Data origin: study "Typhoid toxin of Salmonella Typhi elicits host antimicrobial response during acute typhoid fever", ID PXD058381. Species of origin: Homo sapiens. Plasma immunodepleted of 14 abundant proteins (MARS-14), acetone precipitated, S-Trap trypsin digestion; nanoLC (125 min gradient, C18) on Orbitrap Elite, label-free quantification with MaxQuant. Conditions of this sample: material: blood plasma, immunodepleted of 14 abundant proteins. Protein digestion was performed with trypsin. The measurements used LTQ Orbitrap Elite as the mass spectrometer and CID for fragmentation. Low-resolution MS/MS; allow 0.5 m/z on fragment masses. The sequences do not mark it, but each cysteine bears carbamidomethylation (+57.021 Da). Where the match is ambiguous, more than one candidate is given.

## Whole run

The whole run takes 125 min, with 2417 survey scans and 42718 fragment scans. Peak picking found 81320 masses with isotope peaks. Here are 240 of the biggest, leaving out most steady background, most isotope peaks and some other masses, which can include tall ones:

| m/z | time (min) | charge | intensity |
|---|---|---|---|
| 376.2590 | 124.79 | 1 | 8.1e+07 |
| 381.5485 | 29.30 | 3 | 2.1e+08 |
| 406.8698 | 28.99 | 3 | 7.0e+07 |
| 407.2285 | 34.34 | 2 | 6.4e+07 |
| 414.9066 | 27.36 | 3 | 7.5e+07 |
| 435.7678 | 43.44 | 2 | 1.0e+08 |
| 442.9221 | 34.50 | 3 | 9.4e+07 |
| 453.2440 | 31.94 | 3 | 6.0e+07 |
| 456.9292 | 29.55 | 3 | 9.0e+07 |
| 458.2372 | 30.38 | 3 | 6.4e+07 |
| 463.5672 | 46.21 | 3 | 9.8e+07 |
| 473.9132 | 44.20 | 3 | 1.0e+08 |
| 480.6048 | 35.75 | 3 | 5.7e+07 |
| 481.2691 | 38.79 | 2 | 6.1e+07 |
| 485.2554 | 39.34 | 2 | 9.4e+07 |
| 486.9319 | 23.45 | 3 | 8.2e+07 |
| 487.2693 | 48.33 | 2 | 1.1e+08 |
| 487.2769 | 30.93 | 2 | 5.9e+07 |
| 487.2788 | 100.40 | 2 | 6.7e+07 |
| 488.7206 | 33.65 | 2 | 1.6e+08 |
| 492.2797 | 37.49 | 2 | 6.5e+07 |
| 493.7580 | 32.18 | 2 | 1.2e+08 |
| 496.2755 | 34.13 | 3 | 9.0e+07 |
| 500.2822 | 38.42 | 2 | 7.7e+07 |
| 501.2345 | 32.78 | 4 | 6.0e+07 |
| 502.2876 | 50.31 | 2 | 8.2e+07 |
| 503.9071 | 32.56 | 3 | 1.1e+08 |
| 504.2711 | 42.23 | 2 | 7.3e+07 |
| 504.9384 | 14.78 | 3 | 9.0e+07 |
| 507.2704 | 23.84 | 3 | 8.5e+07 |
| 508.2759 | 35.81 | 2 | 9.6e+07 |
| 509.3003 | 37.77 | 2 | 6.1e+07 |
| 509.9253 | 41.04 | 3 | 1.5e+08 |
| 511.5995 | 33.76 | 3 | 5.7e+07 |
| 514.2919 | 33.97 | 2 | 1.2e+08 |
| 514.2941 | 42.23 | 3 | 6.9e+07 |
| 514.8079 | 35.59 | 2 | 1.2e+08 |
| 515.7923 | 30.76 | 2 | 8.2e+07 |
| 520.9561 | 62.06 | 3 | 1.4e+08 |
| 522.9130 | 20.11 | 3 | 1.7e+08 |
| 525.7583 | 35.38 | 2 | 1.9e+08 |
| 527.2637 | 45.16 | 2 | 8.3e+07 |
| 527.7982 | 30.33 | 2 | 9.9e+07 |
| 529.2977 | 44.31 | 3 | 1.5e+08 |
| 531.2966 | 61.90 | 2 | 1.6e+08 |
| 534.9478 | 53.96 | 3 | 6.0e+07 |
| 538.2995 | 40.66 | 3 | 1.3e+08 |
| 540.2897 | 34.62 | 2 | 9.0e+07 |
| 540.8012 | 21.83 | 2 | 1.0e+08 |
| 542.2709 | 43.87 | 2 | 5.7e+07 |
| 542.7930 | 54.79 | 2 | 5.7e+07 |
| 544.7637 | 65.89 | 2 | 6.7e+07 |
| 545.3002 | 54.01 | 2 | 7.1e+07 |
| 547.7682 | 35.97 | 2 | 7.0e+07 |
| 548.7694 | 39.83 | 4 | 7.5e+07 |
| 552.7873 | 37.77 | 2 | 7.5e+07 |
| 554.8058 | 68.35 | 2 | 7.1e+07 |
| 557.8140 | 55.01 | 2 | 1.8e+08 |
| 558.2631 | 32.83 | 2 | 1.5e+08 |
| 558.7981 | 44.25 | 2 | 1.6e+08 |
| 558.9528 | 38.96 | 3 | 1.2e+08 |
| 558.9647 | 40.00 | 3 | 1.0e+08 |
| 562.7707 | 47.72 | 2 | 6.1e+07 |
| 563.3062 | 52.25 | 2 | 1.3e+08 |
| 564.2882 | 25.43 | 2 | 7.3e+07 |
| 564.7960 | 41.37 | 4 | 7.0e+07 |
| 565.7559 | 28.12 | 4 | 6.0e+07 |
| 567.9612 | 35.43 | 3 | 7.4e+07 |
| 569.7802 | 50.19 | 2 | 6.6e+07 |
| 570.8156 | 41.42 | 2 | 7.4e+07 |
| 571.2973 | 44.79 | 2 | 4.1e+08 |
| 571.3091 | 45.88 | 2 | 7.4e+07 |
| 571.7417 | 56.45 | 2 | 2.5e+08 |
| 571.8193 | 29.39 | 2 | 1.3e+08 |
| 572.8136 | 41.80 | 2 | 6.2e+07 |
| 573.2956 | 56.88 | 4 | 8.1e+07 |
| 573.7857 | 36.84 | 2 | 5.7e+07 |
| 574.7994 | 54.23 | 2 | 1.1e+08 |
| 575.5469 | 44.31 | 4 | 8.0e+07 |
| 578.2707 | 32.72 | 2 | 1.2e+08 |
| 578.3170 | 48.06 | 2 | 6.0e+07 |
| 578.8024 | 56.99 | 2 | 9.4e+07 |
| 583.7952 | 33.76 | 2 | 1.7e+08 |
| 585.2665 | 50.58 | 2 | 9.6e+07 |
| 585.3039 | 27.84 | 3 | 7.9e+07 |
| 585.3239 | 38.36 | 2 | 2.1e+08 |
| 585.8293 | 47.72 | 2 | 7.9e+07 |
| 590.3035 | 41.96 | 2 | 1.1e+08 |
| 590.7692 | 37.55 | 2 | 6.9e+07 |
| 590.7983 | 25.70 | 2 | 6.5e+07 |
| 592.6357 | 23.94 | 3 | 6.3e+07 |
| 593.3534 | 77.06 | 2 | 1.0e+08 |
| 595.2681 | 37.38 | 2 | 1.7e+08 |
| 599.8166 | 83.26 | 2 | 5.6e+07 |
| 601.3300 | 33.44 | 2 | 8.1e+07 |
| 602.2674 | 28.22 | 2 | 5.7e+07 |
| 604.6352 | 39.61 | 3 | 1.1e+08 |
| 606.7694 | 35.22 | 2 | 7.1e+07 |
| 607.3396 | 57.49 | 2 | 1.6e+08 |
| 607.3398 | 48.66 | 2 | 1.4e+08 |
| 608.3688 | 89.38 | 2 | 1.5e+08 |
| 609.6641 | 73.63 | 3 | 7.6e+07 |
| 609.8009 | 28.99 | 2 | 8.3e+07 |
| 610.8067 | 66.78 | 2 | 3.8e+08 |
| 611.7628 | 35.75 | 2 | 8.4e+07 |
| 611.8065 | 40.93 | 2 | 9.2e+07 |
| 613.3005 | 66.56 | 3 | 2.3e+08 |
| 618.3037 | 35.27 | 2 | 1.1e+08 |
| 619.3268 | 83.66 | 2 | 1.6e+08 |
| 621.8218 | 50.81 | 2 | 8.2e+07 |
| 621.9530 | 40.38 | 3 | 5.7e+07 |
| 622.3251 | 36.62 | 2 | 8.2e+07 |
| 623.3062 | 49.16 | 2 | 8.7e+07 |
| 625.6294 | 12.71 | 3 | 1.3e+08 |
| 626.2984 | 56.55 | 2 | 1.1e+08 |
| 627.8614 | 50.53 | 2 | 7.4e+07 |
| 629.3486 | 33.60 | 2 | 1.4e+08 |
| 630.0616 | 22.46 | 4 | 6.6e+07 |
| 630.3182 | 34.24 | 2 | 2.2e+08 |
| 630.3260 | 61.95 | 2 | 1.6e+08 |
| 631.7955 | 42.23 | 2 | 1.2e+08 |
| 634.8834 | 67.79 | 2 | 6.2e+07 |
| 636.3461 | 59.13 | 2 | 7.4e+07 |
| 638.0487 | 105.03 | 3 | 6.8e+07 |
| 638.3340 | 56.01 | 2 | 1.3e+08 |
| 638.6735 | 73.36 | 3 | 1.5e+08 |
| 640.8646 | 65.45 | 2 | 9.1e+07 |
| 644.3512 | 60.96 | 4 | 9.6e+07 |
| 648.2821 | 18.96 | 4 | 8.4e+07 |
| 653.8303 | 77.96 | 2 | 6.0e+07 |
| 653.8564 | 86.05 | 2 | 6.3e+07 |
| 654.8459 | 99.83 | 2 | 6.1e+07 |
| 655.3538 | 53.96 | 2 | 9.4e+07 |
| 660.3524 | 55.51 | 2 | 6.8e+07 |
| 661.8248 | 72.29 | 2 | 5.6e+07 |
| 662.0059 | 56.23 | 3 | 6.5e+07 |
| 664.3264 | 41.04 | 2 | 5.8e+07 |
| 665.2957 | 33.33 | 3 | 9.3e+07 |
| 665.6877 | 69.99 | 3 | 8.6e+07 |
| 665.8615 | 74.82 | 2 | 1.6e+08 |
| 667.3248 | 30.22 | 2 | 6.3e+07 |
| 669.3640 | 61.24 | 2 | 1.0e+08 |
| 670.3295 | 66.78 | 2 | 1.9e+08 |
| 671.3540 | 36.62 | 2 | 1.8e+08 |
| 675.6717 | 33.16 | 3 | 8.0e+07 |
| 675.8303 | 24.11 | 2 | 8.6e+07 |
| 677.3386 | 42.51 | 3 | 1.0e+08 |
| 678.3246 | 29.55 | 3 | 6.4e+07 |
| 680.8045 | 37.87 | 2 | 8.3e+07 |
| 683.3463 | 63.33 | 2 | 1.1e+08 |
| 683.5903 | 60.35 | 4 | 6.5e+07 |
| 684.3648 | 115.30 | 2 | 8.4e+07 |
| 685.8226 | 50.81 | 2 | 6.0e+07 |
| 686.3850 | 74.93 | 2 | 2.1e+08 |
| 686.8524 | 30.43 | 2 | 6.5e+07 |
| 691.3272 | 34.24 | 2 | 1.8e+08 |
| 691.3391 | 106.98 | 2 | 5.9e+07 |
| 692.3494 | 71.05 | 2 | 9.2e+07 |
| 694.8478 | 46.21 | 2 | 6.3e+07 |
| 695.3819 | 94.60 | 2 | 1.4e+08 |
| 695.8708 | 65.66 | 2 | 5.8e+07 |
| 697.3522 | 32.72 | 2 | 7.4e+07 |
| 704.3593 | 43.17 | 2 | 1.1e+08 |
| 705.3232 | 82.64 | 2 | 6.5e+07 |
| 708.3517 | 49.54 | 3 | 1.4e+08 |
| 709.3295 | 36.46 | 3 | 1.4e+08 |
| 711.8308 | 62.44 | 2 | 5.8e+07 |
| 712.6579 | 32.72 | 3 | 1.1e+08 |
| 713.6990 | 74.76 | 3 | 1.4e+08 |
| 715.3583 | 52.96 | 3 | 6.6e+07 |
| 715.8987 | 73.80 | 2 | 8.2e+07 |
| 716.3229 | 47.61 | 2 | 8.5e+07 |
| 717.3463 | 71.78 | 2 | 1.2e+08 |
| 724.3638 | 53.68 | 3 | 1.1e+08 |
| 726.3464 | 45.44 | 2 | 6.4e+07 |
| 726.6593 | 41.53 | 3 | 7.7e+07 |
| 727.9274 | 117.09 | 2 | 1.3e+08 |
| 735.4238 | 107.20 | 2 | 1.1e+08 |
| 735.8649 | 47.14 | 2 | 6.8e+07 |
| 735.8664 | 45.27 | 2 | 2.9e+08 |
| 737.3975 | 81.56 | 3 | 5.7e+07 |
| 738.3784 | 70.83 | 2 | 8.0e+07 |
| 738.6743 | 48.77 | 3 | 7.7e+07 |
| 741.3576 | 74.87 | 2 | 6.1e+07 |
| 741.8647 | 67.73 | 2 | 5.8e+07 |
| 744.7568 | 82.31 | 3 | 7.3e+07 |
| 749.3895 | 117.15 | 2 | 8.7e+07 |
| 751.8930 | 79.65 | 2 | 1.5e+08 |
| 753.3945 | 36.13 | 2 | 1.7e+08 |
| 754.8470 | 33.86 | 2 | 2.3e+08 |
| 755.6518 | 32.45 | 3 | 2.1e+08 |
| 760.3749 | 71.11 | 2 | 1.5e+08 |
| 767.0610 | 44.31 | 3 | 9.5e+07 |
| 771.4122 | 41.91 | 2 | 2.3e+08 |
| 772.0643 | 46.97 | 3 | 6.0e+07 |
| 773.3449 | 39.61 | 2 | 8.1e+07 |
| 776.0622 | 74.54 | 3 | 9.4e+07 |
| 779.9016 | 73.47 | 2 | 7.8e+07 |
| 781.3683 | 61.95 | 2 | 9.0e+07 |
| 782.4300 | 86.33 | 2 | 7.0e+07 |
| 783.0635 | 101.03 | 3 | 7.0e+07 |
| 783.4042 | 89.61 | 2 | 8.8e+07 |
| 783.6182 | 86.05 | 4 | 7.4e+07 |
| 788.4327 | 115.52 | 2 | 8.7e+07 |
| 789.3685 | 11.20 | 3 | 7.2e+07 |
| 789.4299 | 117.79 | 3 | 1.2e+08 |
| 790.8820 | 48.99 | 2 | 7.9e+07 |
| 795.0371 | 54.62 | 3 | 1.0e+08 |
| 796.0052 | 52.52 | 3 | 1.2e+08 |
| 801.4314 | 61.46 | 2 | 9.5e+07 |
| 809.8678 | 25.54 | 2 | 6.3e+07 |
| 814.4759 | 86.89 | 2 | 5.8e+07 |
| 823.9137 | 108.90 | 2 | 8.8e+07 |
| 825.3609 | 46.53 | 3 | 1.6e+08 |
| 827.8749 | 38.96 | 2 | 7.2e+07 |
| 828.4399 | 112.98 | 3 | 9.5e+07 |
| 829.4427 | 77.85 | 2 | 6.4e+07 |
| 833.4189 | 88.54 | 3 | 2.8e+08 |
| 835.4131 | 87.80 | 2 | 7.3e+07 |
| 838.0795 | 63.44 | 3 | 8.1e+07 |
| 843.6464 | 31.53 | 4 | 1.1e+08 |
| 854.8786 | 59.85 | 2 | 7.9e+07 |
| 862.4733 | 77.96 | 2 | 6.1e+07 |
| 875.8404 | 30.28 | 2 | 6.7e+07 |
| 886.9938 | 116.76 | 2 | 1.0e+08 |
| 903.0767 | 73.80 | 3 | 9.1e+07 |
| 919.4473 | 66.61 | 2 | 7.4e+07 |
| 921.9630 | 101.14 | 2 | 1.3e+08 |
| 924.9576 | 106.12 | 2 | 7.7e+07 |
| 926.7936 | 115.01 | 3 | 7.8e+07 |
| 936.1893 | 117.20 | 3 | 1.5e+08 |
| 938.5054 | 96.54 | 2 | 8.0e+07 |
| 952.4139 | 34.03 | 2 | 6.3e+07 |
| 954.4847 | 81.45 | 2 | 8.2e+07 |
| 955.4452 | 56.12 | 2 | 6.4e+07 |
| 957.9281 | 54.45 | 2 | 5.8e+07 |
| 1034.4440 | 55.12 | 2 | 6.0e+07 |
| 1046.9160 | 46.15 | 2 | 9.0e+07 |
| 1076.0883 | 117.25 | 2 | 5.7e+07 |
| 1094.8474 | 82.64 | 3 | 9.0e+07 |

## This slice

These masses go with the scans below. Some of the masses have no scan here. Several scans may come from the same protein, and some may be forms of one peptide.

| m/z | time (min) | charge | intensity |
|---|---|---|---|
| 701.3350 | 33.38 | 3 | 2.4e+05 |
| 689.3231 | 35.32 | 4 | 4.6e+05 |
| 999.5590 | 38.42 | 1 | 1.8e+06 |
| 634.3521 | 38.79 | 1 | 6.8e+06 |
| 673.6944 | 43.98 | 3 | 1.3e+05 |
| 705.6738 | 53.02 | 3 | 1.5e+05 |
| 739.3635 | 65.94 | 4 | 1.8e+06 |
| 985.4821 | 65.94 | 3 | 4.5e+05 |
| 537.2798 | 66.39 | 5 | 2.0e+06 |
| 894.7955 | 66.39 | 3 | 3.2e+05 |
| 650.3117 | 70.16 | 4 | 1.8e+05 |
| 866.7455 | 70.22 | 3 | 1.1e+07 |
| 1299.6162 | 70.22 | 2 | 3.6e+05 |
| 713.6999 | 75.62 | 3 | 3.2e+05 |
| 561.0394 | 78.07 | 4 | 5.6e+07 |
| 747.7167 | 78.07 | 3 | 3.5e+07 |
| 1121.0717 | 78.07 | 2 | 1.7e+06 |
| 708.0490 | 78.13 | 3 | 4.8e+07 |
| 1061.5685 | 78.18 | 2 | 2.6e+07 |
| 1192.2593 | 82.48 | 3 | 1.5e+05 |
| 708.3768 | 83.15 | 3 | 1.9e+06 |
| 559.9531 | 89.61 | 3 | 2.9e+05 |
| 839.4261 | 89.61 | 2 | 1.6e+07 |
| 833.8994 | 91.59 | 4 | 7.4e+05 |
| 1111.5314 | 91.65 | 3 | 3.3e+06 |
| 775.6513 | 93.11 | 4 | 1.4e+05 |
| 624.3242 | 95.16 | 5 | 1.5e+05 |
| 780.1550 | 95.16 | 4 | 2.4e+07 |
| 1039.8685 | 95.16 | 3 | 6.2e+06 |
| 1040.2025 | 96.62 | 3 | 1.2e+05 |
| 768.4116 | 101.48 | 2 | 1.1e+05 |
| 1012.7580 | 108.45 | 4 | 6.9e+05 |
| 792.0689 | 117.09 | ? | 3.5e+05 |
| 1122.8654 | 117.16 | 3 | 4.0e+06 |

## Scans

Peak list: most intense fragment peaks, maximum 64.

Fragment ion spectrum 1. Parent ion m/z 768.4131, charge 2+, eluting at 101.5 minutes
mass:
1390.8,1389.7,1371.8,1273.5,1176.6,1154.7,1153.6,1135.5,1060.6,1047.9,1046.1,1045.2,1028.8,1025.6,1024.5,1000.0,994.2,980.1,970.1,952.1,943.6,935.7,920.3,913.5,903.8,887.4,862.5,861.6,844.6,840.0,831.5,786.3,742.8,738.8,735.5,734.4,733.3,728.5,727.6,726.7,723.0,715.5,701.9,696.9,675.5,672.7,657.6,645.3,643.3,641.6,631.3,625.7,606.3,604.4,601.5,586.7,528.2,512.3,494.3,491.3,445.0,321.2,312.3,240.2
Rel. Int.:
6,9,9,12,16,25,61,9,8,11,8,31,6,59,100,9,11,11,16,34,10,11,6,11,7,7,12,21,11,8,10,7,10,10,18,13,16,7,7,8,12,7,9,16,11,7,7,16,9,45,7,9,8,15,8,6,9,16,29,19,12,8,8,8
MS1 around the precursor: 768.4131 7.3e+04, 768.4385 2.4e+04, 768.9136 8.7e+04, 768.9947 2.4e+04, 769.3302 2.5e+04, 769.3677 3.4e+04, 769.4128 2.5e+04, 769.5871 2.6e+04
Matched peaks:
491.3	y4
604.4	y5 +L
733.3	y6 +E
861.6	y7 +Q
1024.5	y8 +Y
1153.6	y9 +E
641.6	y10²⁺ +K
512.3	b4
675.5	b5 +Y
1176.6	b9
1389.7	b11 +NV
715.5	y6-H2O
1135.5	y9-H2O
494.3	b4-H2O
657.6	b5-H2O
786.3	b6-NH3
1273.5	b10-NH3
1371.8	b11-H2O
862.5	y7 isotope
1025.6	y8 isotope
1154.7	y9 isotope
1390.8	b11 isotope
Likeliest peptide: (fo)-LLKEYQELMNVK - fairly confident, 85%
Protein: Keratin, type II cytoskeletal 6A (KRT6A, P02538) (or a close relative), a common contaminant

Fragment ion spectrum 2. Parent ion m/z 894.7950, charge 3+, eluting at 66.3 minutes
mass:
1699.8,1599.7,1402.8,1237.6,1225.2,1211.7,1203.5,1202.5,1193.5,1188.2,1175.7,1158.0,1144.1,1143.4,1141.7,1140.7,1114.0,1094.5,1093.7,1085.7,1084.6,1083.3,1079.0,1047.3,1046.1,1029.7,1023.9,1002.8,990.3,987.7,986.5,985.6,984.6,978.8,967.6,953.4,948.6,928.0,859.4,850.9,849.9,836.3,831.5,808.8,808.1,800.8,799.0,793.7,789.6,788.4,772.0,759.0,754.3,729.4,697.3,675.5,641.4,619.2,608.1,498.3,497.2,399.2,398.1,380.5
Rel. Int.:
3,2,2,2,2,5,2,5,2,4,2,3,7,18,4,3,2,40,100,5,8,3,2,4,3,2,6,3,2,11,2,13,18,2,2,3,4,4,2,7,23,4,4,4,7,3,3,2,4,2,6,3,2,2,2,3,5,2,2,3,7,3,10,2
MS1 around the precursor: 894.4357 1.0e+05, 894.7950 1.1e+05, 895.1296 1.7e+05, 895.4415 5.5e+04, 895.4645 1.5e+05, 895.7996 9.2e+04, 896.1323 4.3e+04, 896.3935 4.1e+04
Matched peaks:
675.5	y6
788.4	y7 +I
984.6	y9 +PV
1402.8	y13
799.0	y15²⁺ +GH
987.7	y18²⁺ +TFE
1093.7	y20²⁺ +PD
1211.7	y22²⁺ +HV
398.1	b3 +FLH
497.2	b4 +V
772.0	b13²⁺
1599.7	b14 +G
849.9	b15²⁺ +V
1084.6	y20-H2O²⁺
1143.4	b10 or y21²⁺
399.2	b3 isotope
985.6	y9 isotope
Likeliest peptide: FLHVPDTFEGHFDGVPVISKGQQK - confident, 99%
Protein: Inter-alpha-trypsin inhibitor heavy chain H2 (ITIH2, P19823)

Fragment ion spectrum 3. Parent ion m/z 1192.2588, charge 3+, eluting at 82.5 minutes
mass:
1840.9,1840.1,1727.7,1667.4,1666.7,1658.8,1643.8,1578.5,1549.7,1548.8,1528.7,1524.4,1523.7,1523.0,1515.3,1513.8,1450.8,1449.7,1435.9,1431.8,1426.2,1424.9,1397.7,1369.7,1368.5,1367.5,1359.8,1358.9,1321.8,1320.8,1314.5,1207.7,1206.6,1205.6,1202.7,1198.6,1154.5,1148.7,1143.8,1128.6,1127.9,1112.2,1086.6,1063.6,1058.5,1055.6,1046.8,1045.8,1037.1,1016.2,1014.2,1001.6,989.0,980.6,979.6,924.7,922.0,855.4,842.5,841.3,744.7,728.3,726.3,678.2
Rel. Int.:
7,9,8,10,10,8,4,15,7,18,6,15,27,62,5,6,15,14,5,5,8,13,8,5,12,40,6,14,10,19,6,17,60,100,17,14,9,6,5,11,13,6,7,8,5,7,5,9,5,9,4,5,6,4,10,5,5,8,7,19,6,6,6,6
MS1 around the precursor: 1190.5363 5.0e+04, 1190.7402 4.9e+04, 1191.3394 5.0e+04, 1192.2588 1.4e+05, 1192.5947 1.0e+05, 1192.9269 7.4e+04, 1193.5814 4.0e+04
Matched peaks:
678.2	y6
979.6	y9 +STL
1205.6	y11 +PE
1320.8	y12 +D
1449.7	y13 +E
1548.8	y14 +V
924.7	y17²⁺ +NGK
989.0	y18²⁺ +E
1045.8	y19²⁺ +I
1367.5	y25²⁺
1424.9	y26²⁺ +D
1523.0	y28²⁺ +PV
1666.7	y30²⁺ +CQ
726.3	b6
841.3	b7 +D
1001.6	b8 +C
1058.5	b9 +G
1397.7	b12 +IPE
1127.9	b20²⁺
1643.8	b30²⁺
1431.8	y13-H2O
1154.5	b10-NH3 or y31³⁺
842.5	b7 isotope
980.6	y9 isotope
1206.6	y11 isotope
1321.8	y12 isotope
1450.8	y13 isotope
1549.7	y14 isotope
Likeliest peptide: LKCQPVDCGIPESIENGKVEDPESTLFGSVIR as its M+1 isotope - tentative, 60% or LKCQPVDCGIPESIEN(deam)GKVEDPESTLFGSVIR - doubtful, 15%
Deamidation and a 13C precursor both add about 1 Da.
Protein: Complement C1s subcomponent (C1S, P09871), if the peptide is right

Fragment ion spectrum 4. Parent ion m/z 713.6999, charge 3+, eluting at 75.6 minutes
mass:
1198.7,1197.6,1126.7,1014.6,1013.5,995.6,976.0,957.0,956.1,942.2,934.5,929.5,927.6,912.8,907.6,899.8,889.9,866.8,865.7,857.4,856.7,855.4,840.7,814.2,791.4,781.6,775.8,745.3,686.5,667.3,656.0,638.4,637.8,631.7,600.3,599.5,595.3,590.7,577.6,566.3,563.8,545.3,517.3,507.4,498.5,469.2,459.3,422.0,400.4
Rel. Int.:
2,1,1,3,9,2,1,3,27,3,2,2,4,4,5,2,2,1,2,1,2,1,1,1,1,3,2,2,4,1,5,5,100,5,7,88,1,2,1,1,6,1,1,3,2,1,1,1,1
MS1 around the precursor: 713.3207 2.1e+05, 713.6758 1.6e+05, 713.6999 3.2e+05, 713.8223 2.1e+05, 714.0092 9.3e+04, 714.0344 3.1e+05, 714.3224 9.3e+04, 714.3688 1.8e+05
Matched peaks:
599.5	y5
686.5	y6 +S
563.8	y10²⁺
1013.5	b9
507.4	b9²⁺
590.7	b11-H2O²⁺
600.3	y5 isotope
1014.6	b9 isotope
Likeliest peptide: RDLDAITDISPKQSTHGER - fairly confident, 90%
Protein: Zinc finger protein with KRAB and SCAN domains 5 (ZKSCAN5, Q9Y2L8)

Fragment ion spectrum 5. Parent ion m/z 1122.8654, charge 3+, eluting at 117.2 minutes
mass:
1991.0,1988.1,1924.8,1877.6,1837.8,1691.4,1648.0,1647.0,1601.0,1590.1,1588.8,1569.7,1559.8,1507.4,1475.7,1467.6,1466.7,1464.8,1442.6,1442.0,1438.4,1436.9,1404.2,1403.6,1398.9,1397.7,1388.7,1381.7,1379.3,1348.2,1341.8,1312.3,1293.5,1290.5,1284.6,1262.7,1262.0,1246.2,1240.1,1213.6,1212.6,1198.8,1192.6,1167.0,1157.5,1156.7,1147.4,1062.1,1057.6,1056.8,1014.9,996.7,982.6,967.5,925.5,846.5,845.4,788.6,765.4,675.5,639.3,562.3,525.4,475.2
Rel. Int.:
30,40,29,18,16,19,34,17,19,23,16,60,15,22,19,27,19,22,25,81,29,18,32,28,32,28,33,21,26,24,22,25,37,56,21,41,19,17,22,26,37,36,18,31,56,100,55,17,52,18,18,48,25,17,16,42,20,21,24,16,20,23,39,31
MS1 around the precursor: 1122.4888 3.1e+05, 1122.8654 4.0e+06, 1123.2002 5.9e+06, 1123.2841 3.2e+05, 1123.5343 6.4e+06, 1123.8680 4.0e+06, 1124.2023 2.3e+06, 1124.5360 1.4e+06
Matched peaks:
475.2	y4
562.3	y5 +S
675.5	y6 +I
788.6	y7 +L
845.4	y8 +G
1212.6	y23²⁺
1397.7	y26²⁺ +PIC
1590.1	y30²⁺
1398.9	b14
1991.0	b19
1262.0	b24²⁺
1290.5	b25²⁺ +G
1403.6	b27²⁺ +LI
765.4	b8-H2O
925.5	b9-H2O
1192.6	b12-H2O
1467.6	b15-H2O
1056.8	b10 or y10-NH3
Likeliest peptide: MGPTVSPICLPGTSSDYNLMDGDLGLISGWGR - fairly confident, 90%
Protein: Complement C1s subcomponent (C1S, P09871)

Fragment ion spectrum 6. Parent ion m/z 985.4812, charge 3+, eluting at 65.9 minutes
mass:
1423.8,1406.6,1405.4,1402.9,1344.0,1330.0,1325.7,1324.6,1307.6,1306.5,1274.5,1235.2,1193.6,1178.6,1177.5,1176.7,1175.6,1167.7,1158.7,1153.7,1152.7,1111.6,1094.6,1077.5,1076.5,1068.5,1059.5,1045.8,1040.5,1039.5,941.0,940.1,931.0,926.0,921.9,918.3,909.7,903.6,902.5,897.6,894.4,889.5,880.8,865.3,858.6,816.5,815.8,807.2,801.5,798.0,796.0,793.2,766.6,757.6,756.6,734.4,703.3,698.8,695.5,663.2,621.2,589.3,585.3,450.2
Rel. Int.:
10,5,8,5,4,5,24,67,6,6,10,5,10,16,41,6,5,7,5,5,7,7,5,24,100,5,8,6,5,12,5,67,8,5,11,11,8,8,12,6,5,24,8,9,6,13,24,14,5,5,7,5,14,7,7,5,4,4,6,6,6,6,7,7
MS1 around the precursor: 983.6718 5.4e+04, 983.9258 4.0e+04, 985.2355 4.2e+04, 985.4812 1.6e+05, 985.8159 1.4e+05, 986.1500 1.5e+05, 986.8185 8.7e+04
Matched peaks:
621.2	y6
734.4	y7 +I
865.3	y8 +M
1076.5	y10 +PN
1177.5	y11 +T
589.3	y11²⁺
1324.6	y12 +F
1423.8	y13 +V
585.3	b5
766.6	b14²⁺
815.8	b15²⁺ +V
889.5	b16²⁺ +F
940.1	b17²⁺ +T
1045.8	b19²⁺ +PN
1167.7	b21²⁺ +MI
1059.5	y10-NH3
1306.5	y12-H2O
1307.6	y12-NH3
695.5	b6-H2O
807.2	b15-H2O²⁺
1274.5	b23-H2O²⁺ or b23-NH3²⁺
1077.5	y10 isotope
1178.6	y11 isotope
1325.7	y12 isotope
Likeliest peptide: EVKVEKPTADAEAYVFTPNMICAGGEK - fairly confident, 90%
Protein: Complement C1s subcomponent (C1S, P09871)

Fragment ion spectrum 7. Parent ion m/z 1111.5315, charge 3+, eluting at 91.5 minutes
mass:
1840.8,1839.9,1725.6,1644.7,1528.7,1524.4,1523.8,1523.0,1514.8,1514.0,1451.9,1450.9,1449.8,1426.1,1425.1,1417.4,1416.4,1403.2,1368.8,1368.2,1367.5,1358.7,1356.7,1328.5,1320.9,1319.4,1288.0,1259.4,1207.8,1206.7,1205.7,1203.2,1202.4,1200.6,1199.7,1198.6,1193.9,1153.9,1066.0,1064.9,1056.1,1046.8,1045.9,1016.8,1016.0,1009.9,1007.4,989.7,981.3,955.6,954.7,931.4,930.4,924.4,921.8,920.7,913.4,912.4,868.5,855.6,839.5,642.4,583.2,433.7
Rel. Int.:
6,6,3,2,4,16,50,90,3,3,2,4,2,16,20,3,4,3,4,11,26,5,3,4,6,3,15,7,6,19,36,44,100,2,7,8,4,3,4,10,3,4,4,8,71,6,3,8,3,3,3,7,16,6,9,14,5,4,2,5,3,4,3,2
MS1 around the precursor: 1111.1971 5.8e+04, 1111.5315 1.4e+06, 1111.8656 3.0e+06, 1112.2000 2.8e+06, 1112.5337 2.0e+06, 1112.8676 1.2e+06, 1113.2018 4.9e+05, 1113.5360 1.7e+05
Matched peaks:
1205.7	y11
1320.9	y12 +D
1449.8	y13 +E
1153.9	y21²⁺
1202.4	y22²⁺ +P
1367.5	y25²⁺ +CGI
1425.1	y26²⁺ +D
1523.0	y28²⁺ +PV
1016.0	y28³⁺
930.4	b8
1356.7	b12
1007.4	b18²⁺
1064.9	b19²⁺ +D
583.2	b5-NH3
912.4	b8-H2O
913.4	b8-NH3
931.4	b8 isotope
1206.7	y11 isotope
Likeliest peptide: CQPVDCGIPESIENGKVEDPESTLFGSVIR - fairly confident, 90%
Protein: Complement C1s subcomponent (C1S, P09871)

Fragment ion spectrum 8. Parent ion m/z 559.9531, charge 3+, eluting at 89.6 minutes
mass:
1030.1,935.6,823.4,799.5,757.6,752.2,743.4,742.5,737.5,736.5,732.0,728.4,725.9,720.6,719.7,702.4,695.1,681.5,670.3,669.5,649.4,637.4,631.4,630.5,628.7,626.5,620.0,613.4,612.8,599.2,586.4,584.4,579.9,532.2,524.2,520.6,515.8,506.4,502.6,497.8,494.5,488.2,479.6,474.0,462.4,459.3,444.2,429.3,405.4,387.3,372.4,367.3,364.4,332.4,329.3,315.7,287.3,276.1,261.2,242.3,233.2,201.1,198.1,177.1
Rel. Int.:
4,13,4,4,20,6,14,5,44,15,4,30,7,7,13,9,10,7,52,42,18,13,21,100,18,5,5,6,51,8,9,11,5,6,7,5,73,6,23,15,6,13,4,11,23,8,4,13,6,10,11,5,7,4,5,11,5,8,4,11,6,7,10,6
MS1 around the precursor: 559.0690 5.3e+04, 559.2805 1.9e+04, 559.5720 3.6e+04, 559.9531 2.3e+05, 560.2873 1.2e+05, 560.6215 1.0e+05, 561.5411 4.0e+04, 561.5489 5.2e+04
Matched peaks:
630.5	y6
315.7	y6²⁺
372.4	y7²⁺ +L
429.3	y8²⁺ +N
579.9	y11²⁺ +EAT
637.4	y12²⁺ +D
737.5	y14²⁺ +SL
405.4	b4
649.4	b6 +DE
935.6	b9 +ATN
613.4	y6-NH3
387.3	b4-H2O
702.4	b7-H2O
743.4	y7 or b15-H2O²⁺
Likeliest peptide: GFSLDEATNLN(deam)GGLLR - fairly confident, 90%
Protein: Inter-alpha-trypsin inhibitor heavy chain H1 (ITIH1, P19827)

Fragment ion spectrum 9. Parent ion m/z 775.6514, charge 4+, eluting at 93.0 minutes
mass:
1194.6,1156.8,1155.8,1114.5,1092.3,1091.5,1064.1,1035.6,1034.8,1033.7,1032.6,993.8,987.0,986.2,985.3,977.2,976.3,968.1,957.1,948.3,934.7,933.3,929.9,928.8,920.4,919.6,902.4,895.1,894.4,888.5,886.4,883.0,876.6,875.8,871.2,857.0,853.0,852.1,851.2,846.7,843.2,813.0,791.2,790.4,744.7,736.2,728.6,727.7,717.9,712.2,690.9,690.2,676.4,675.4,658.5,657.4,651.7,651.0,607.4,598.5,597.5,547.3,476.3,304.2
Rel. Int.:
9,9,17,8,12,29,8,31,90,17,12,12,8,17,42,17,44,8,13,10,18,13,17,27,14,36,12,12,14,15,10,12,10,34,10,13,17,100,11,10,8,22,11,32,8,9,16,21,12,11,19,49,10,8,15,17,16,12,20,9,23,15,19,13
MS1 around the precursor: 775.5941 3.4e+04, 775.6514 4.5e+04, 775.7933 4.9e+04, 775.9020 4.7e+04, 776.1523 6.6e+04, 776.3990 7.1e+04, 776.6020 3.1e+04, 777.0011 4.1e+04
Matched peaks:
304.2	y2 +ER
476.3	y4 +GD
547.3	y5 +A
676.4	y6 +E
790.4	y7 +N
919.6	y8 +E
1032.6	y9 +I
813.0	y15²⁺
888.5	b8
928.8	b17²⁺
985.3	b18²⁺ +L
1034.8	b19²⁺ +V
690.2	b19³⁺
1091.5	b20²⁺ +I
852.1	b23³⁺ +ENE
875.8	b24³⁺ +A
657.4	b18³⁺ or y12²⁺
976.3	b27³⁺ or b18-H2O²⁺
791.2	y7 isotope
920.4	y8 isotope
Likeliest peptide: SILQMSLDHHIVTPLTS(-h2o)LVIENEAGDER - leaning, 70% or SILQMSLDHHIVTPLT(-h2o)SLVIENEAGDER - doubtful, 15%
Too few site-determining ions to place the modification firmly.
Protein: Inter-alpha-trypsin inhibitor heavy chain H2 (ITIH2, P19823)

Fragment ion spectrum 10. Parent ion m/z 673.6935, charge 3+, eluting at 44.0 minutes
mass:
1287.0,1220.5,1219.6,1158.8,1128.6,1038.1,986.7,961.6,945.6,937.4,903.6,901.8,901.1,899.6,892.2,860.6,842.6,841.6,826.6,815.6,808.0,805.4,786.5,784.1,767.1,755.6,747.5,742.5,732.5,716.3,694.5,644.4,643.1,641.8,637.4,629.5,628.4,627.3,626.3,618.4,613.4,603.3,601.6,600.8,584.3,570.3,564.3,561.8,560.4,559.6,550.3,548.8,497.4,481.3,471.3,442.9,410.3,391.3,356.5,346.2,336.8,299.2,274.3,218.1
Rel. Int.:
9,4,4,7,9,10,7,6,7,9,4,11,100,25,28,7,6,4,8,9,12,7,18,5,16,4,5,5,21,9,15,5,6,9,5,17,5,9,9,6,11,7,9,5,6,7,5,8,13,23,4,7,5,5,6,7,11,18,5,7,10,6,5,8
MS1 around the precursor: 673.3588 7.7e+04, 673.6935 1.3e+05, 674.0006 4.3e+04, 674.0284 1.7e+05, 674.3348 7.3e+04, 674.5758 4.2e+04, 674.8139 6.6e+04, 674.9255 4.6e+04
Matched peaks:
218.1	y2 +AK
732.5	y7
860.6	y8 +K
961.6	y9 +T
481.3	y9²⁺
786.5	b6
899.6	b7 +I
986.7	b8 +S
1158.8	b10 +AT
1287.0	b11 +K
694.5	b12²⁺ +T
808.0	b14²⁺ +QV
901.1	b16²⁺ +AD
613.4	y6-H2O
842.6	y8-H2O
892.2	b16-H2O²⁺
Likeliest peptide: TWRNDLISATKTQVADAK as its M+1 isotope - confident, 99%
Protein: Inter-alpha-trypsin inhibitor heavy chain H2 (ITIH2, P19823)

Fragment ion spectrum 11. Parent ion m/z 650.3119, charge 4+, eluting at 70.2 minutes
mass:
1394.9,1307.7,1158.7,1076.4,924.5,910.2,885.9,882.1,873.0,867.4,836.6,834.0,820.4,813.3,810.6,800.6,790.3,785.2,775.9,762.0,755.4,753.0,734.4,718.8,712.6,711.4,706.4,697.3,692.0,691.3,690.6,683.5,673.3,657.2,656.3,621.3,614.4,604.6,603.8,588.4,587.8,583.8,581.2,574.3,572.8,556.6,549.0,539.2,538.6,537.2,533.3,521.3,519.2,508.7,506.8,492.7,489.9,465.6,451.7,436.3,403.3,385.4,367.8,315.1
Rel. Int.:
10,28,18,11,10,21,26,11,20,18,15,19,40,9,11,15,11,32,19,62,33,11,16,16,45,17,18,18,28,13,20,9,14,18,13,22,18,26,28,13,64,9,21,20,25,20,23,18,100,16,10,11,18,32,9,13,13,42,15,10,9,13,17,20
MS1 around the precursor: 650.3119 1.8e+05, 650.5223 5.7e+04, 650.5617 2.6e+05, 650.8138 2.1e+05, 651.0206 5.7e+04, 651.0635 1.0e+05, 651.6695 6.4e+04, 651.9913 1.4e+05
Compared with scan 6, this peptide measures about 356.20 Da lighter. The peaks in common include scan 6's y6, y7 and y10. Shifted by that mass, divided by the ion's charge: that scan's b14²⁺ to 588.4 (b11²⁺ here), b16²⁺ to 711.4 (b13²⁺ here), b17²⁺ to 762.0 (b14²⁺ here), b19²⁺ to 867.4 (b16²⁺ here).
Matched peaks:
621.3	y6
734.4	y7 +I
367.8	y7²⁺
1076.4	y10 +PNM
712.6	y13²⁺ +VFT
834.0	y23³⁺
506.8	b10²⁺
588.4	b11²⁺ +Y
711.4	b13²⁺ +VF
762.0	b14²⁺ +T
810.6	b15²⁺ +P
867.4	b16²⁺ +N
315.1	y3-H2O
820.4	y15-H2O²⁺
436.3	b4-H2O
753.0	b14-H2O²⁺
Likeliest peptide: VEKPTADAEAYVFTPNMICAGGEK - fairly confident, 90%
Protein: Complement C1s subcomponent (C1S, P09871)

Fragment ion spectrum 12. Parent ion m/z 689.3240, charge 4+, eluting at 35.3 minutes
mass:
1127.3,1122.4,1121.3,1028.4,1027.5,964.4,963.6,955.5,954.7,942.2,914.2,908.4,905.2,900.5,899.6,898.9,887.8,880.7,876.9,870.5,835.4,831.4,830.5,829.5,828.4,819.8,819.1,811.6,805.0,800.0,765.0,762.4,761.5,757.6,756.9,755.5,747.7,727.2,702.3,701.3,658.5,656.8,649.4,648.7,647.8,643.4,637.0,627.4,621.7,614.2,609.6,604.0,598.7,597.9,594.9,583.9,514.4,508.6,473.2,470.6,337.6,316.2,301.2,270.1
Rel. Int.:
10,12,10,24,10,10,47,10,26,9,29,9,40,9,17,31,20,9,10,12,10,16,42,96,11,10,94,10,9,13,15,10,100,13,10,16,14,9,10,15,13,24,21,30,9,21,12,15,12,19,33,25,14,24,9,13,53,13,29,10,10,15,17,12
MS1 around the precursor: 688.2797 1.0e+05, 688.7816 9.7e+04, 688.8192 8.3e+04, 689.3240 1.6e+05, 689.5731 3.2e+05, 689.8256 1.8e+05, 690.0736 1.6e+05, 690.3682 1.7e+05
Matched peaks:
514.4	y5
643.4	y6 +E
829.5	y7 +W
898.9	y16²⁺
1027.5	y18²⁺ +PC
761.5	y20³⁺ +PM
819.1	y22³⁺ +GD
301.2	b2 +YH
473.2	b4 +GD
701.3	b6 +PM
656.8	b11²⁺
765.0	b13²⁺ +DT
870.5	b15²⁺ +PN
914.2	b16²⁺ +S
609.6	b16³⁺
963.6	b17²⁺ +V
1121.3	b19²⁺ +WE
830.5	y7 isotope
Likeliest peptide: YHGDPMPCPKEDTPNSVWEPAKAK - confident, 99%
Protein: Complement C1s subcomponent (C1S, P09871)

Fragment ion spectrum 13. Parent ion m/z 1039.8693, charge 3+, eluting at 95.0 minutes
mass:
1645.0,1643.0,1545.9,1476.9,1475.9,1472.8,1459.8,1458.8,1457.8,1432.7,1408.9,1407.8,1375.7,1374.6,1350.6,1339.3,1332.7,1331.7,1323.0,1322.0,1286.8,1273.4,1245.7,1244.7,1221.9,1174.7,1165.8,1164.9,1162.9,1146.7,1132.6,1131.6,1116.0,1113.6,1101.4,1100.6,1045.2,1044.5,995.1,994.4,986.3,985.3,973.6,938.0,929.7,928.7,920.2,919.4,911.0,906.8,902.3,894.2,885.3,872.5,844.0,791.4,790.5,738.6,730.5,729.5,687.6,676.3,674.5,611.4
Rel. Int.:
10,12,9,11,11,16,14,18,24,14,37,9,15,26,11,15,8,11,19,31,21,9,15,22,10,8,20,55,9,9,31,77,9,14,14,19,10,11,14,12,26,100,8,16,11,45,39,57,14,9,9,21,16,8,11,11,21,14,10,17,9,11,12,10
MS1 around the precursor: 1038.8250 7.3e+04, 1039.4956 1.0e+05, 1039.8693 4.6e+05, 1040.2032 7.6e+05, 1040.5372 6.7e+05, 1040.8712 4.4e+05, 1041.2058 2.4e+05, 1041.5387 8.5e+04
Matched peaks:
676.3	y6
790.5	y7 +N
919.4	y8 +E
1131.6	y10 +VI
1244.7	y11 +L
1331.7	y12 +S
1432.7	y13 +T
1545.9	y14 +L
1643.0	y15 +P
872.5	y16²⁺ +T
1273.4	y23²⁺
973.6	y26³⁺ +LQM
1475.9	b13
738.6	b13²⁺
894.2	b16²⁺ +PLT
994.4	b18²⁺ +SL
1164.9	b21²⁺ +VIE
1221.9	b22²⁺ +N
1322.0	b24²⁺ +EA
1350.6	b25²⁺ +G
1407.8	b26²⁺ +D
1457.8	b13-H2O
928.7	b17-H2O²⁺
985.3	b18-H2O²⁺
791.4	y7 isotope
1132.6	y10 isotope
1245.7	y11 isotope
1332.7	y12 isotope
1476.9	b13 isotope
Likeliest peptide: SILQMSLDHHIVTPLTSLVIENEAGDER - confident, 99%
Protein: Inter-alpha-trypsin inhibitor heavy chain H2 (ITIH2, P19823)

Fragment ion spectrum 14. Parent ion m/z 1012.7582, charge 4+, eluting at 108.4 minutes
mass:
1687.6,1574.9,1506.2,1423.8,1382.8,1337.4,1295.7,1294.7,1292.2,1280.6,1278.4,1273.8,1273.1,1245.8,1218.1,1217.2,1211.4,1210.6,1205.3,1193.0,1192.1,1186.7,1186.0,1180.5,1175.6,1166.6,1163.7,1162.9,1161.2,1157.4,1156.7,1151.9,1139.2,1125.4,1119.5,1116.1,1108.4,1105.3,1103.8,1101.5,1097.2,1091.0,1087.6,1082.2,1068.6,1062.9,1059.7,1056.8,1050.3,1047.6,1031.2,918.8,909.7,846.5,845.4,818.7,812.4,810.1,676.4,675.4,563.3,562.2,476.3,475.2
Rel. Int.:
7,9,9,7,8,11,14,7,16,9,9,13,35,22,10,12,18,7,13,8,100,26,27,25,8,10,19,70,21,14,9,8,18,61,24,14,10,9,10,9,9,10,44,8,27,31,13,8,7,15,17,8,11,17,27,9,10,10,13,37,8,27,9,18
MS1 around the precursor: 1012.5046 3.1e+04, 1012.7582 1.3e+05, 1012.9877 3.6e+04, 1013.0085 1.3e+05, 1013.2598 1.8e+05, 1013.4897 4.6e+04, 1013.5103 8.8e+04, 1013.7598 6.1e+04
Matched peaks:
475.2	y4
562.2	y5 +S
675.4	y6 +I
845.4	y8 +GL
1245.8	y12
1166.6	b11
1087.6	b31³⁺
1125.4	b32³⁺ +L
1162.9	b33³⁺ +I
1210.6	b35³⁺ +SG
1273.1	b36³⁺ +W
1031.2	b20-H2O²⁺
812.4	b15²⁺ or b7
563.3	y5 isotope
676.4	y6 isotope
846.5	y8 isotope
Likeliest peptide: LKDPVKMGPTVSPICLPGTSSDYNLMDGDLGLISGWGR as its M+1 isotope - fairly confident, 85%
Protein: Complement C1s subcomponent (C1S, P09871)

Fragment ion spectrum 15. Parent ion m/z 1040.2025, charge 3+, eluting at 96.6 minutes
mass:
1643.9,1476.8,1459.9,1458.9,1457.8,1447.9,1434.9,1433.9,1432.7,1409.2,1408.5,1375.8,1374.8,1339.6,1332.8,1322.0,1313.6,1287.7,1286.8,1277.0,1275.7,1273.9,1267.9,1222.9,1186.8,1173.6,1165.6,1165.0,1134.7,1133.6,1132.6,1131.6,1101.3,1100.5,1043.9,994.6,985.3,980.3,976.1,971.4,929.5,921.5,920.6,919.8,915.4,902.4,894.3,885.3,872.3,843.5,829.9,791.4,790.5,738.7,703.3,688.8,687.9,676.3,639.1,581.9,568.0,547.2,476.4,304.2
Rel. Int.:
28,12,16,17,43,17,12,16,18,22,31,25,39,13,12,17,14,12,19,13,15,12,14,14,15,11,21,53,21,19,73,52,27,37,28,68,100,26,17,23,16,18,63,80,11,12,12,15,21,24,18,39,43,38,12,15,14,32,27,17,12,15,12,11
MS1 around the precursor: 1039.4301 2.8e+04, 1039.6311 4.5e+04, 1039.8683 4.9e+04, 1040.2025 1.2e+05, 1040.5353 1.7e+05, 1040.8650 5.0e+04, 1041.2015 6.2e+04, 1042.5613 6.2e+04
Matched peaks:
304.2	y2 +ER
476.4	y4 +GD
547.2	y5 +A
676.3	y6 +E
791.4	y7 +N(deam)
1132.6	y10 +VIE
1332.8	y12 +SL
1643.9	y15 +PLT
1173.6	y21²⁺
1273.9	y23²⁺ +SL
1339.6	y24²⁺ +M
581.9	b10²⁺
1275.7	b11 +I
1374.8	b12 +V
687.9	b12²⁺
738.7	b13²⁺ +T
843.5	b15²⁺ +PL
894.3	b16²⁺ +T
1043.9	b19²⁺ +SLV
1100.5	b20²⁺ +I
1165.0	b21²⁺ +E
1286.8	b23²⁺ +N(deam)E
1408.5	b26²⁺ +AGD
902.4	y8-H2O
1457.8	b13-H2O
985.3	b18-H2O²⁺
1134.7	a10
1133.6	y10 isotope
1375.8	b12 isotope
1458.9	b13-H2O isotope
Likeliest peptide: SILQMSLDHHIVTPLTSLVIEN(deam)EAGDER - doubtful, 25% or SILQMSLDHHIVTPLTSLVIENEAGDER as its M+1 isotope - doubtful, 10% or SILQ(deam)MSLDHHIVTPLTSLVIENEAGDER - doubtful, 5%
Protein: Inter-alpha-trypsin inhibitor heavy chain H2 (ITIH2, P19823), if the peptide is right

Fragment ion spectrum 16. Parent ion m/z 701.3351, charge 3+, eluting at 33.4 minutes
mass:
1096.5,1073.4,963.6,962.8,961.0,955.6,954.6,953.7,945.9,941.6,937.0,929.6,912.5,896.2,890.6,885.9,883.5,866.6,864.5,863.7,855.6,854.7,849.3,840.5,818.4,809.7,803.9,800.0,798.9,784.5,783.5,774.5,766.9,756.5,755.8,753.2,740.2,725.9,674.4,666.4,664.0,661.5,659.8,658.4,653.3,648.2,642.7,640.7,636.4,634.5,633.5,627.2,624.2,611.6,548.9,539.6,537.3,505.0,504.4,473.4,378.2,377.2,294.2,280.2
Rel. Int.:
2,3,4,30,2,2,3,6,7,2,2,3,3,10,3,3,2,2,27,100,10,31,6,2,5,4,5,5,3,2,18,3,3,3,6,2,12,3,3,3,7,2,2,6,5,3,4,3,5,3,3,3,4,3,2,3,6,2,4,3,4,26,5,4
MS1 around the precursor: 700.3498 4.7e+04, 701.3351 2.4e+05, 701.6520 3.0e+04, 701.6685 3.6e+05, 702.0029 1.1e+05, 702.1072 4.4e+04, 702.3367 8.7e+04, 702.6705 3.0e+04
Matched peaks:
280.2	y2 +TC
377.2	y3 +P
624.2	y5 +SC
294.2	b3 +GHV
504.4	b9²⁺
740.2	b13²⁺
783.5	b14²⁺ +S
863.7	b15²⁺ +C
962.8	b17²⁺ +PT
896.2	y15-H2O²⁺
854.7	b15-H2O²⁺
378.2	y3 isotope
Likeliest peptide: GHVLFRPTVSQQQSCPTC - confident, 99%
Protein: Inter-alpha-trypsin inhibitor heavy chain H1 (ITIH1, P19827)

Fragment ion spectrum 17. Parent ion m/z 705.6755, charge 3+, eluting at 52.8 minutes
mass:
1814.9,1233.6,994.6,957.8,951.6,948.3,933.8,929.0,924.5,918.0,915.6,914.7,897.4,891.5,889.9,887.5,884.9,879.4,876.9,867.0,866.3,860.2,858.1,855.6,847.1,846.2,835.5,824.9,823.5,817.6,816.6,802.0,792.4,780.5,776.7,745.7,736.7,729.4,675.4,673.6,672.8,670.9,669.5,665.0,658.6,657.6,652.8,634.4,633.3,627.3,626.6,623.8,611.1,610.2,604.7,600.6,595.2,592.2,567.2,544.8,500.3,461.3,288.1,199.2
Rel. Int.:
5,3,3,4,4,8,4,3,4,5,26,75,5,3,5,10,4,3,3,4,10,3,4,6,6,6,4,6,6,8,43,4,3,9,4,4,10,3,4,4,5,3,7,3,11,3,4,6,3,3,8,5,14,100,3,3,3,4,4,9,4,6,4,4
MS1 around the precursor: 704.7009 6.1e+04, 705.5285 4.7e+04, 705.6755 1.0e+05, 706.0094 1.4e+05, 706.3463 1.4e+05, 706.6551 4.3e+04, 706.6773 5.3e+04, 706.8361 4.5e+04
Matched peaks:
658.6	y10²⁺
736.7	y12²⁺ +GV
816.6	y13²⁺ +C
544.8	y13³⁺
866.3	y14²⁺ +V
914.7	y15²⁺ +P
288.1	b2 +(fo)-CV
897.4	b8
879.4	b8-H2O
610.2	y9²⁺ or y15³⁺
Likeliest peptide: (fo)-CVPVCGVPREPFEEKQR - doubtful, 35%
Protein: Complement C1s subcomponent (C1S, P09871), if the peptide is right

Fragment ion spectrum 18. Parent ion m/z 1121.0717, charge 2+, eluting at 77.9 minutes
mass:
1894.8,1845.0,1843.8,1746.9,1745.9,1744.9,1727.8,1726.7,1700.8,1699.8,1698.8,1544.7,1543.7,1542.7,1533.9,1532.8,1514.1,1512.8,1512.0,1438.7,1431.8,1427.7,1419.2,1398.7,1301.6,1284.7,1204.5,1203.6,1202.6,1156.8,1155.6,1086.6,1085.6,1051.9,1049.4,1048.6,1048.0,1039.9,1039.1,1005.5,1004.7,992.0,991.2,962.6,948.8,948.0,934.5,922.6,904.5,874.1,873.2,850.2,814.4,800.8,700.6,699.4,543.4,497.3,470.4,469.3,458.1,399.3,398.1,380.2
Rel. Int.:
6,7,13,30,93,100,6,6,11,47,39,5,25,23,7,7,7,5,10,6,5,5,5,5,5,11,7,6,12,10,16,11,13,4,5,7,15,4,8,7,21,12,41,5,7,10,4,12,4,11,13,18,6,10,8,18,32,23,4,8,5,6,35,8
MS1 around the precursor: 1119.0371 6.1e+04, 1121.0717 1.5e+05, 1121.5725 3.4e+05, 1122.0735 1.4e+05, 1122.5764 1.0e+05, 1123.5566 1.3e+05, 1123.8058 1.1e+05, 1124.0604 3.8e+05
Against scan 2, the neutral mass is about 441.23 Da lighter. The peaks in common include that scan's b3, b4 and b15²⁺. Shifted by that mass, divided by the ion's charge: that scan's y9 to 543.4 (y5 here), y20²⁺ to 873.2 (y16²⁺ here), y22²⁺ to 991.2 (y18²⁺ here).
Matched peaks:
543.4	y5
699.4	y7 +GV
814.4	y8 +D
1155.6	y11 +GHF
1284.7	y12 +E
1431.8	y13 +F
1532.8	y14 +T
1744.9	y16 +PD
873.2	y16²⁺
1843.8	y17 +V
922.6	y17²⁺
991.2	y18²⁺ +H
398.1	b3 +FLH
497.3	b4 +V
1427.7	b12
1542.7	b13 +D
1698.8	b15 +GV
850.2	b15²⁺
1894.8	b17 +PV
948.0	b17²⁺
1004.7	b18²⁺ +I
1726.7	y16-H2O
380.2	b3-H2O
469.3	a4
1048.0	b19²⁺ or y19²⁺
399.3	b3 isotope
1156.8	y11 isotope
1533.9	y14 isotope
1543.7	b13 isotope
1699.8	b15 isotope
1745.9	y16 isotope
Likeliest peptide: FLHVPDTFEGHFDGVPVISK - confident, 99%
Protein: Inter-alpha-trypsin inhibitor heavy chain H2 (ITIH2, P19823)

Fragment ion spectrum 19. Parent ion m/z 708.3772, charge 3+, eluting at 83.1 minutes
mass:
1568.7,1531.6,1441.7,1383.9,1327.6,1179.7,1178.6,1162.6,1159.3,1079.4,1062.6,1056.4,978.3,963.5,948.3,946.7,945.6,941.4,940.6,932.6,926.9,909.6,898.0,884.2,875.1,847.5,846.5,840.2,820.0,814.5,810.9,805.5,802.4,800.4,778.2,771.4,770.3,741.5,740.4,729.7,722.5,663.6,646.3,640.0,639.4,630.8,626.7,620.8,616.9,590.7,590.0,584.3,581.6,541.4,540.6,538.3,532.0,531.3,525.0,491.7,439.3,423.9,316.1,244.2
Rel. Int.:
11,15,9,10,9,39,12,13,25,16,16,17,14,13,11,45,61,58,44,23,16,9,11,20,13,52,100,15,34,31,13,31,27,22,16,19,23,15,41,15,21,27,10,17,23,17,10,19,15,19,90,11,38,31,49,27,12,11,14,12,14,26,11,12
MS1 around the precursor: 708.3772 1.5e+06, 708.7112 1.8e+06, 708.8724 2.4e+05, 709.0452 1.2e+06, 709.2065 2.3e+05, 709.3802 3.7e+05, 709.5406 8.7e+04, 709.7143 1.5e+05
Matched peaks:
244.2	y2 +PK
584.3	y5 +VQI
846.5	y7 +FD
423.9	y7²⁺
945.6	y8 +V
1383.9	y12
805.5	y14²⁺ +PQ(deam)
740.4	b7
1079.4	b10 +PQN
540.6	b10²⁺
1178.6	b11 +V
590.0	b11²⁺
639.4	b12²⁺ +V
770.3	b14²⁺ +FD
820.0	b15²⁺ +V
884.2	b16²⁺ +Q
940.6	b17²⁺ +I
840.2	y15-H2O²⁺
722.5	b7-H2O
531.3	b10-H2O²⁺
875.1	b16-H2O²⁺
741.5	b7 isotope
847.5	y7 isotope
946.7	y8 isotope
Likeliest peptide: VVNNSPQ(deam)PQNVVFDVQIPK - tentative, 50% or VVNN(deam)SPQPQNVVFDVQIPK - doubtful, 20% or VVN(deam)NSPQPQNVVFDVQIPK - doubtful, 15%
Too few site-determining ions to place the modification firmly.
Protein: Inter-alpha-trypsin inhibitor heavy chain H2 (ITIH2, P19823)

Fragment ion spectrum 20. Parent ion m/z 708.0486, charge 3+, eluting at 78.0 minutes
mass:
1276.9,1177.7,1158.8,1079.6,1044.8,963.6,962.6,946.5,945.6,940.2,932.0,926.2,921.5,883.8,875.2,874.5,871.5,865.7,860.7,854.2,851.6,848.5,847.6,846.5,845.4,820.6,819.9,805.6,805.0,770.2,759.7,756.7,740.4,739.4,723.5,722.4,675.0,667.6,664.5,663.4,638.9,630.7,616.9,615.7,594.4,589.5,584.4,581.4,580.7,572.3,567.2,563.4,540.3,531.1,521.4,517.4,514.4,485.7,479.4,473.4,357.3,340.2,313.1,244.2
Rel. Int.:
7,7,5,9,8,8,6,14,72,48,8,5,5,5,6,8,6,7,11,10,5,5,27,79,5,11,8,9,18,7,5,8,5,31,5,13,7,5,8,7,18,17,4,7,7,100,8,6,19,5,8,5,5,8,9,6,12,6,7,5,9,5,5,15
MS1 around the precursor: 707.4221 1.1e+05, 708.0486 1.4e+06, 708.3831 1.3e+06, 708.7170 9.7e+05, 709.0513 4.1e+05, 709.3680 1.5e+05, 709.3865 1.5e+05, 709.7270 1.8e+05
Matched peaks:
244.2	y2 +PK
357.3	y3 +I
584.4	y5 +VQ
846.5	y7 +FD
945.6	y8 +V
473.4	y8²⁺
1044.8	y9 +V
1158.8	y10 +N
756.7	y13²⁺ +QPQ
805.0	y14²⁺ +P
962.6	y17²⁺ +NNS
514.4	b5
739.4	b7 +PQ
1177.7	b11
589.5	b11²⁺
1276.9	b12 +V
638.9	b12²⁺
819.9	b15²⁺ +FDV
940.2	b17²⁺ +QI
340.2	y3-NH3
722.4	b7-NH3
874.5	b16-H2O²⁺
723.5	b7-NH3 isotope
740.4	b7 isotope
847.6	y7 isotope
Likeliest peptide: VVNNSPQPQNVVFDVQIPK - confident, 99%
Protein: Inter-alpha-trypsin inhibitor heavy chain H2 (ITIH2, P19823)

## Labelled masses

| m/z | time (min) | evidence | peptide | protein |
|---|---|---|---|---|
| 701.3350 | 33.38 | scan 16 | GHVLFRPTVSQQQSCPTC | ITIH1 |
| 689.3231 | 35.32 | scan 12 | YHGDPMPCPKEDTPNSVWEPAKAK | C1S |
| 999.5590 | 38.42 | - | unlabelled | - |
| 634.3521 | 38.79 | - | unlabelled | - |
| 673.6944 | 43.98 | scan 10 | TWRNDLISATKTQVADAK as its M+1 isotope | ITIH2 |
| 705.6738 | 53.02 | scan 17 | (fo)-CVPVCGVPREPFEEKQR (only a guess) | C1S, if the peptide is right |
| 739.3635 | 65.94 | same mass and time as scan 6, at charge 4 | EVKVEKPTADAEAYVFTPNMICAGGEK | C1S |
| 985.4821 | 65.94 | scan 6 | EVKVEKPTADAEAYVFTPNMICAGGEK | C1S |
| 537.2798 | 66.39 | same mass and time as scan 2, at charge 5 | FLHVPDTFEGHFDGVPVISKGQQK | ITIH2 |
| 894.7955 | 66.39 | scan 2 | FLHVPDTFEGHFDGVPVISKGQQK | ITIH2 |
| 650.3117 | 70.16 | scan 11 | VEKPTADAEAYVFTPNMICAGGEK | C1S |
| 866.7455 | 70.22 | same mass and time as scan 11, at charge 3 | VEKPTADAEAYVFTPNMICAGGEK | C1S |
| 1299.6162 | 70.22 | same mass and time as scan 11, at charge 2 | VEKPTADAEAYVFTPNMICAGGEK | C1S |
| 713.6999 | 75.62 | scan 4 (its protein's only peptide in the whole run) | RDLDAITDISPKQSTHGER | ZKSCAN5 (rests on one peptide) |
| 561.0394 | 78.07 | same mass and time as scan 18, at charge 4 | FLHVPDTFEGHFDGVPVISK | ITIH2 |
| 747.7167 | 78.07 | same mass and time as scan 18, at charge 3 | FLHVPDTFEGHFDGVPVISK | ITIH2 |
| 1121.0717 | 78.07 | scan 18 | FLHVPDTFEGHFDGVPVISK | ITIH2 |
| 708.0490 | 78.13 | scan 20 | VVNNSPQPQNVVFDVQIPK | ITIH2 |
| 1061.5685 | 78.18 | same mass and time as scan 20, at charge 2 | VVNNSPQPQNVVFDVQIPK | ITIH2 |
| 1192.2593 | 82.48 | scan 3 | LKCQPVDCGIPESIENGKVEDPESTLFGSVIR as its M+1 isotope (uncertain) | C1S, if the peptide is right |
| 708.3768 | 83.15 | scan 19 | VVNNSPQ(deam)PQNVVFDVQIPK (site uncertain) | ITIH2 |
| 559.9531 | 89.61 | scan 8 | GFSLDEATNLN(deam)GGLLR | ITIH1 |
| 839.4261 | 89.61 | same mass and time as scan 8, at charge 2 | GFSLDEATNLN(deam)GGLLR | ITIH1 |
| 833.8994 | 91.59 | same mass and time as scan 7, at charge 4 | CQPVDCGIPESIENGKVEDPESTLFGSVIR | C1S |
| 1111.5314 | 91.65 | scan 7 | CQPVDCGIPESIENGKVEDPESTLFGSVIR | C1S |
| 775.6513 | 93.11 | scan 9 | SILQMSLDHHIVTPLTS(-h2o)LVIENEAGDER (site uncertain) | ITIH2 |
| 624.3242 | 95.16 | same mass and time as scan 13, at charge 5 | SILQMSLDHHIVTPLTSLVIENEAGDER | ITIH2 |
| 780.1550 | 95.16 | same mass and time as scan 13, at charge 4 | SILQMSLDHHIVTPLTSLVIENEAGDER | ITIH2 |
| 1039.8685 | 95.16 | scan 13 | SILQMSLDHHIVTPLTSLVIENEAGDER | ITIH2 |
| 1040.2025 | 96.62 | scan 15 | SILQMSLDHHIVTPLTSLVIEN(deam)EAGDER (only a guess) | ITIH2, if the peptide is right |
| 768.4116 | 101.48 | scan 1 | (fo)-LLKEYQELMNVK | KRT6A (or a close relative), a contaminant |
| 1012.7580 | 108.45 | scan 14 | LKDPVKMGPTVSPICLPGTSSDYNLMDGDLGLISGWGR as its M+1 isotope | C1S |
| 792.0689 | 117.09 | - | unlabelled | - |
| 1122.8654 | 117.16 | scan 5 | MGPTVSPICLPGTSSDYNLMDGDLGLISGWGR | C1S |

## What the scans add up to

- Scans 2, 9, 10, 13, 18, 19 and 20: 5 peptides of Inter-alpha-trypsin inhibitor heavy chain H2 (ITIH2, P19823). These scans cover residues 94-112, 223-246, 357-374 and 611-638 of its 946 residues. Scan 15 may belong here too.
- Scans 5, 6, 7, 11, 12 and 14: 6 peptides of Complement C1s subcomponent (C1S, P09871). These scans cover residues 287-310, 354-383, 535-572 and 597-623 of its 688 residues. Scans 3 and 17 may belong here too.
- Scans 8 and 16: 2 peptides of Inter-alpha-trypsin inhibitor heavy chain H1 (ITIH1, P19827). These scans cover residues 230-247 and 361-376 of its 911 residues.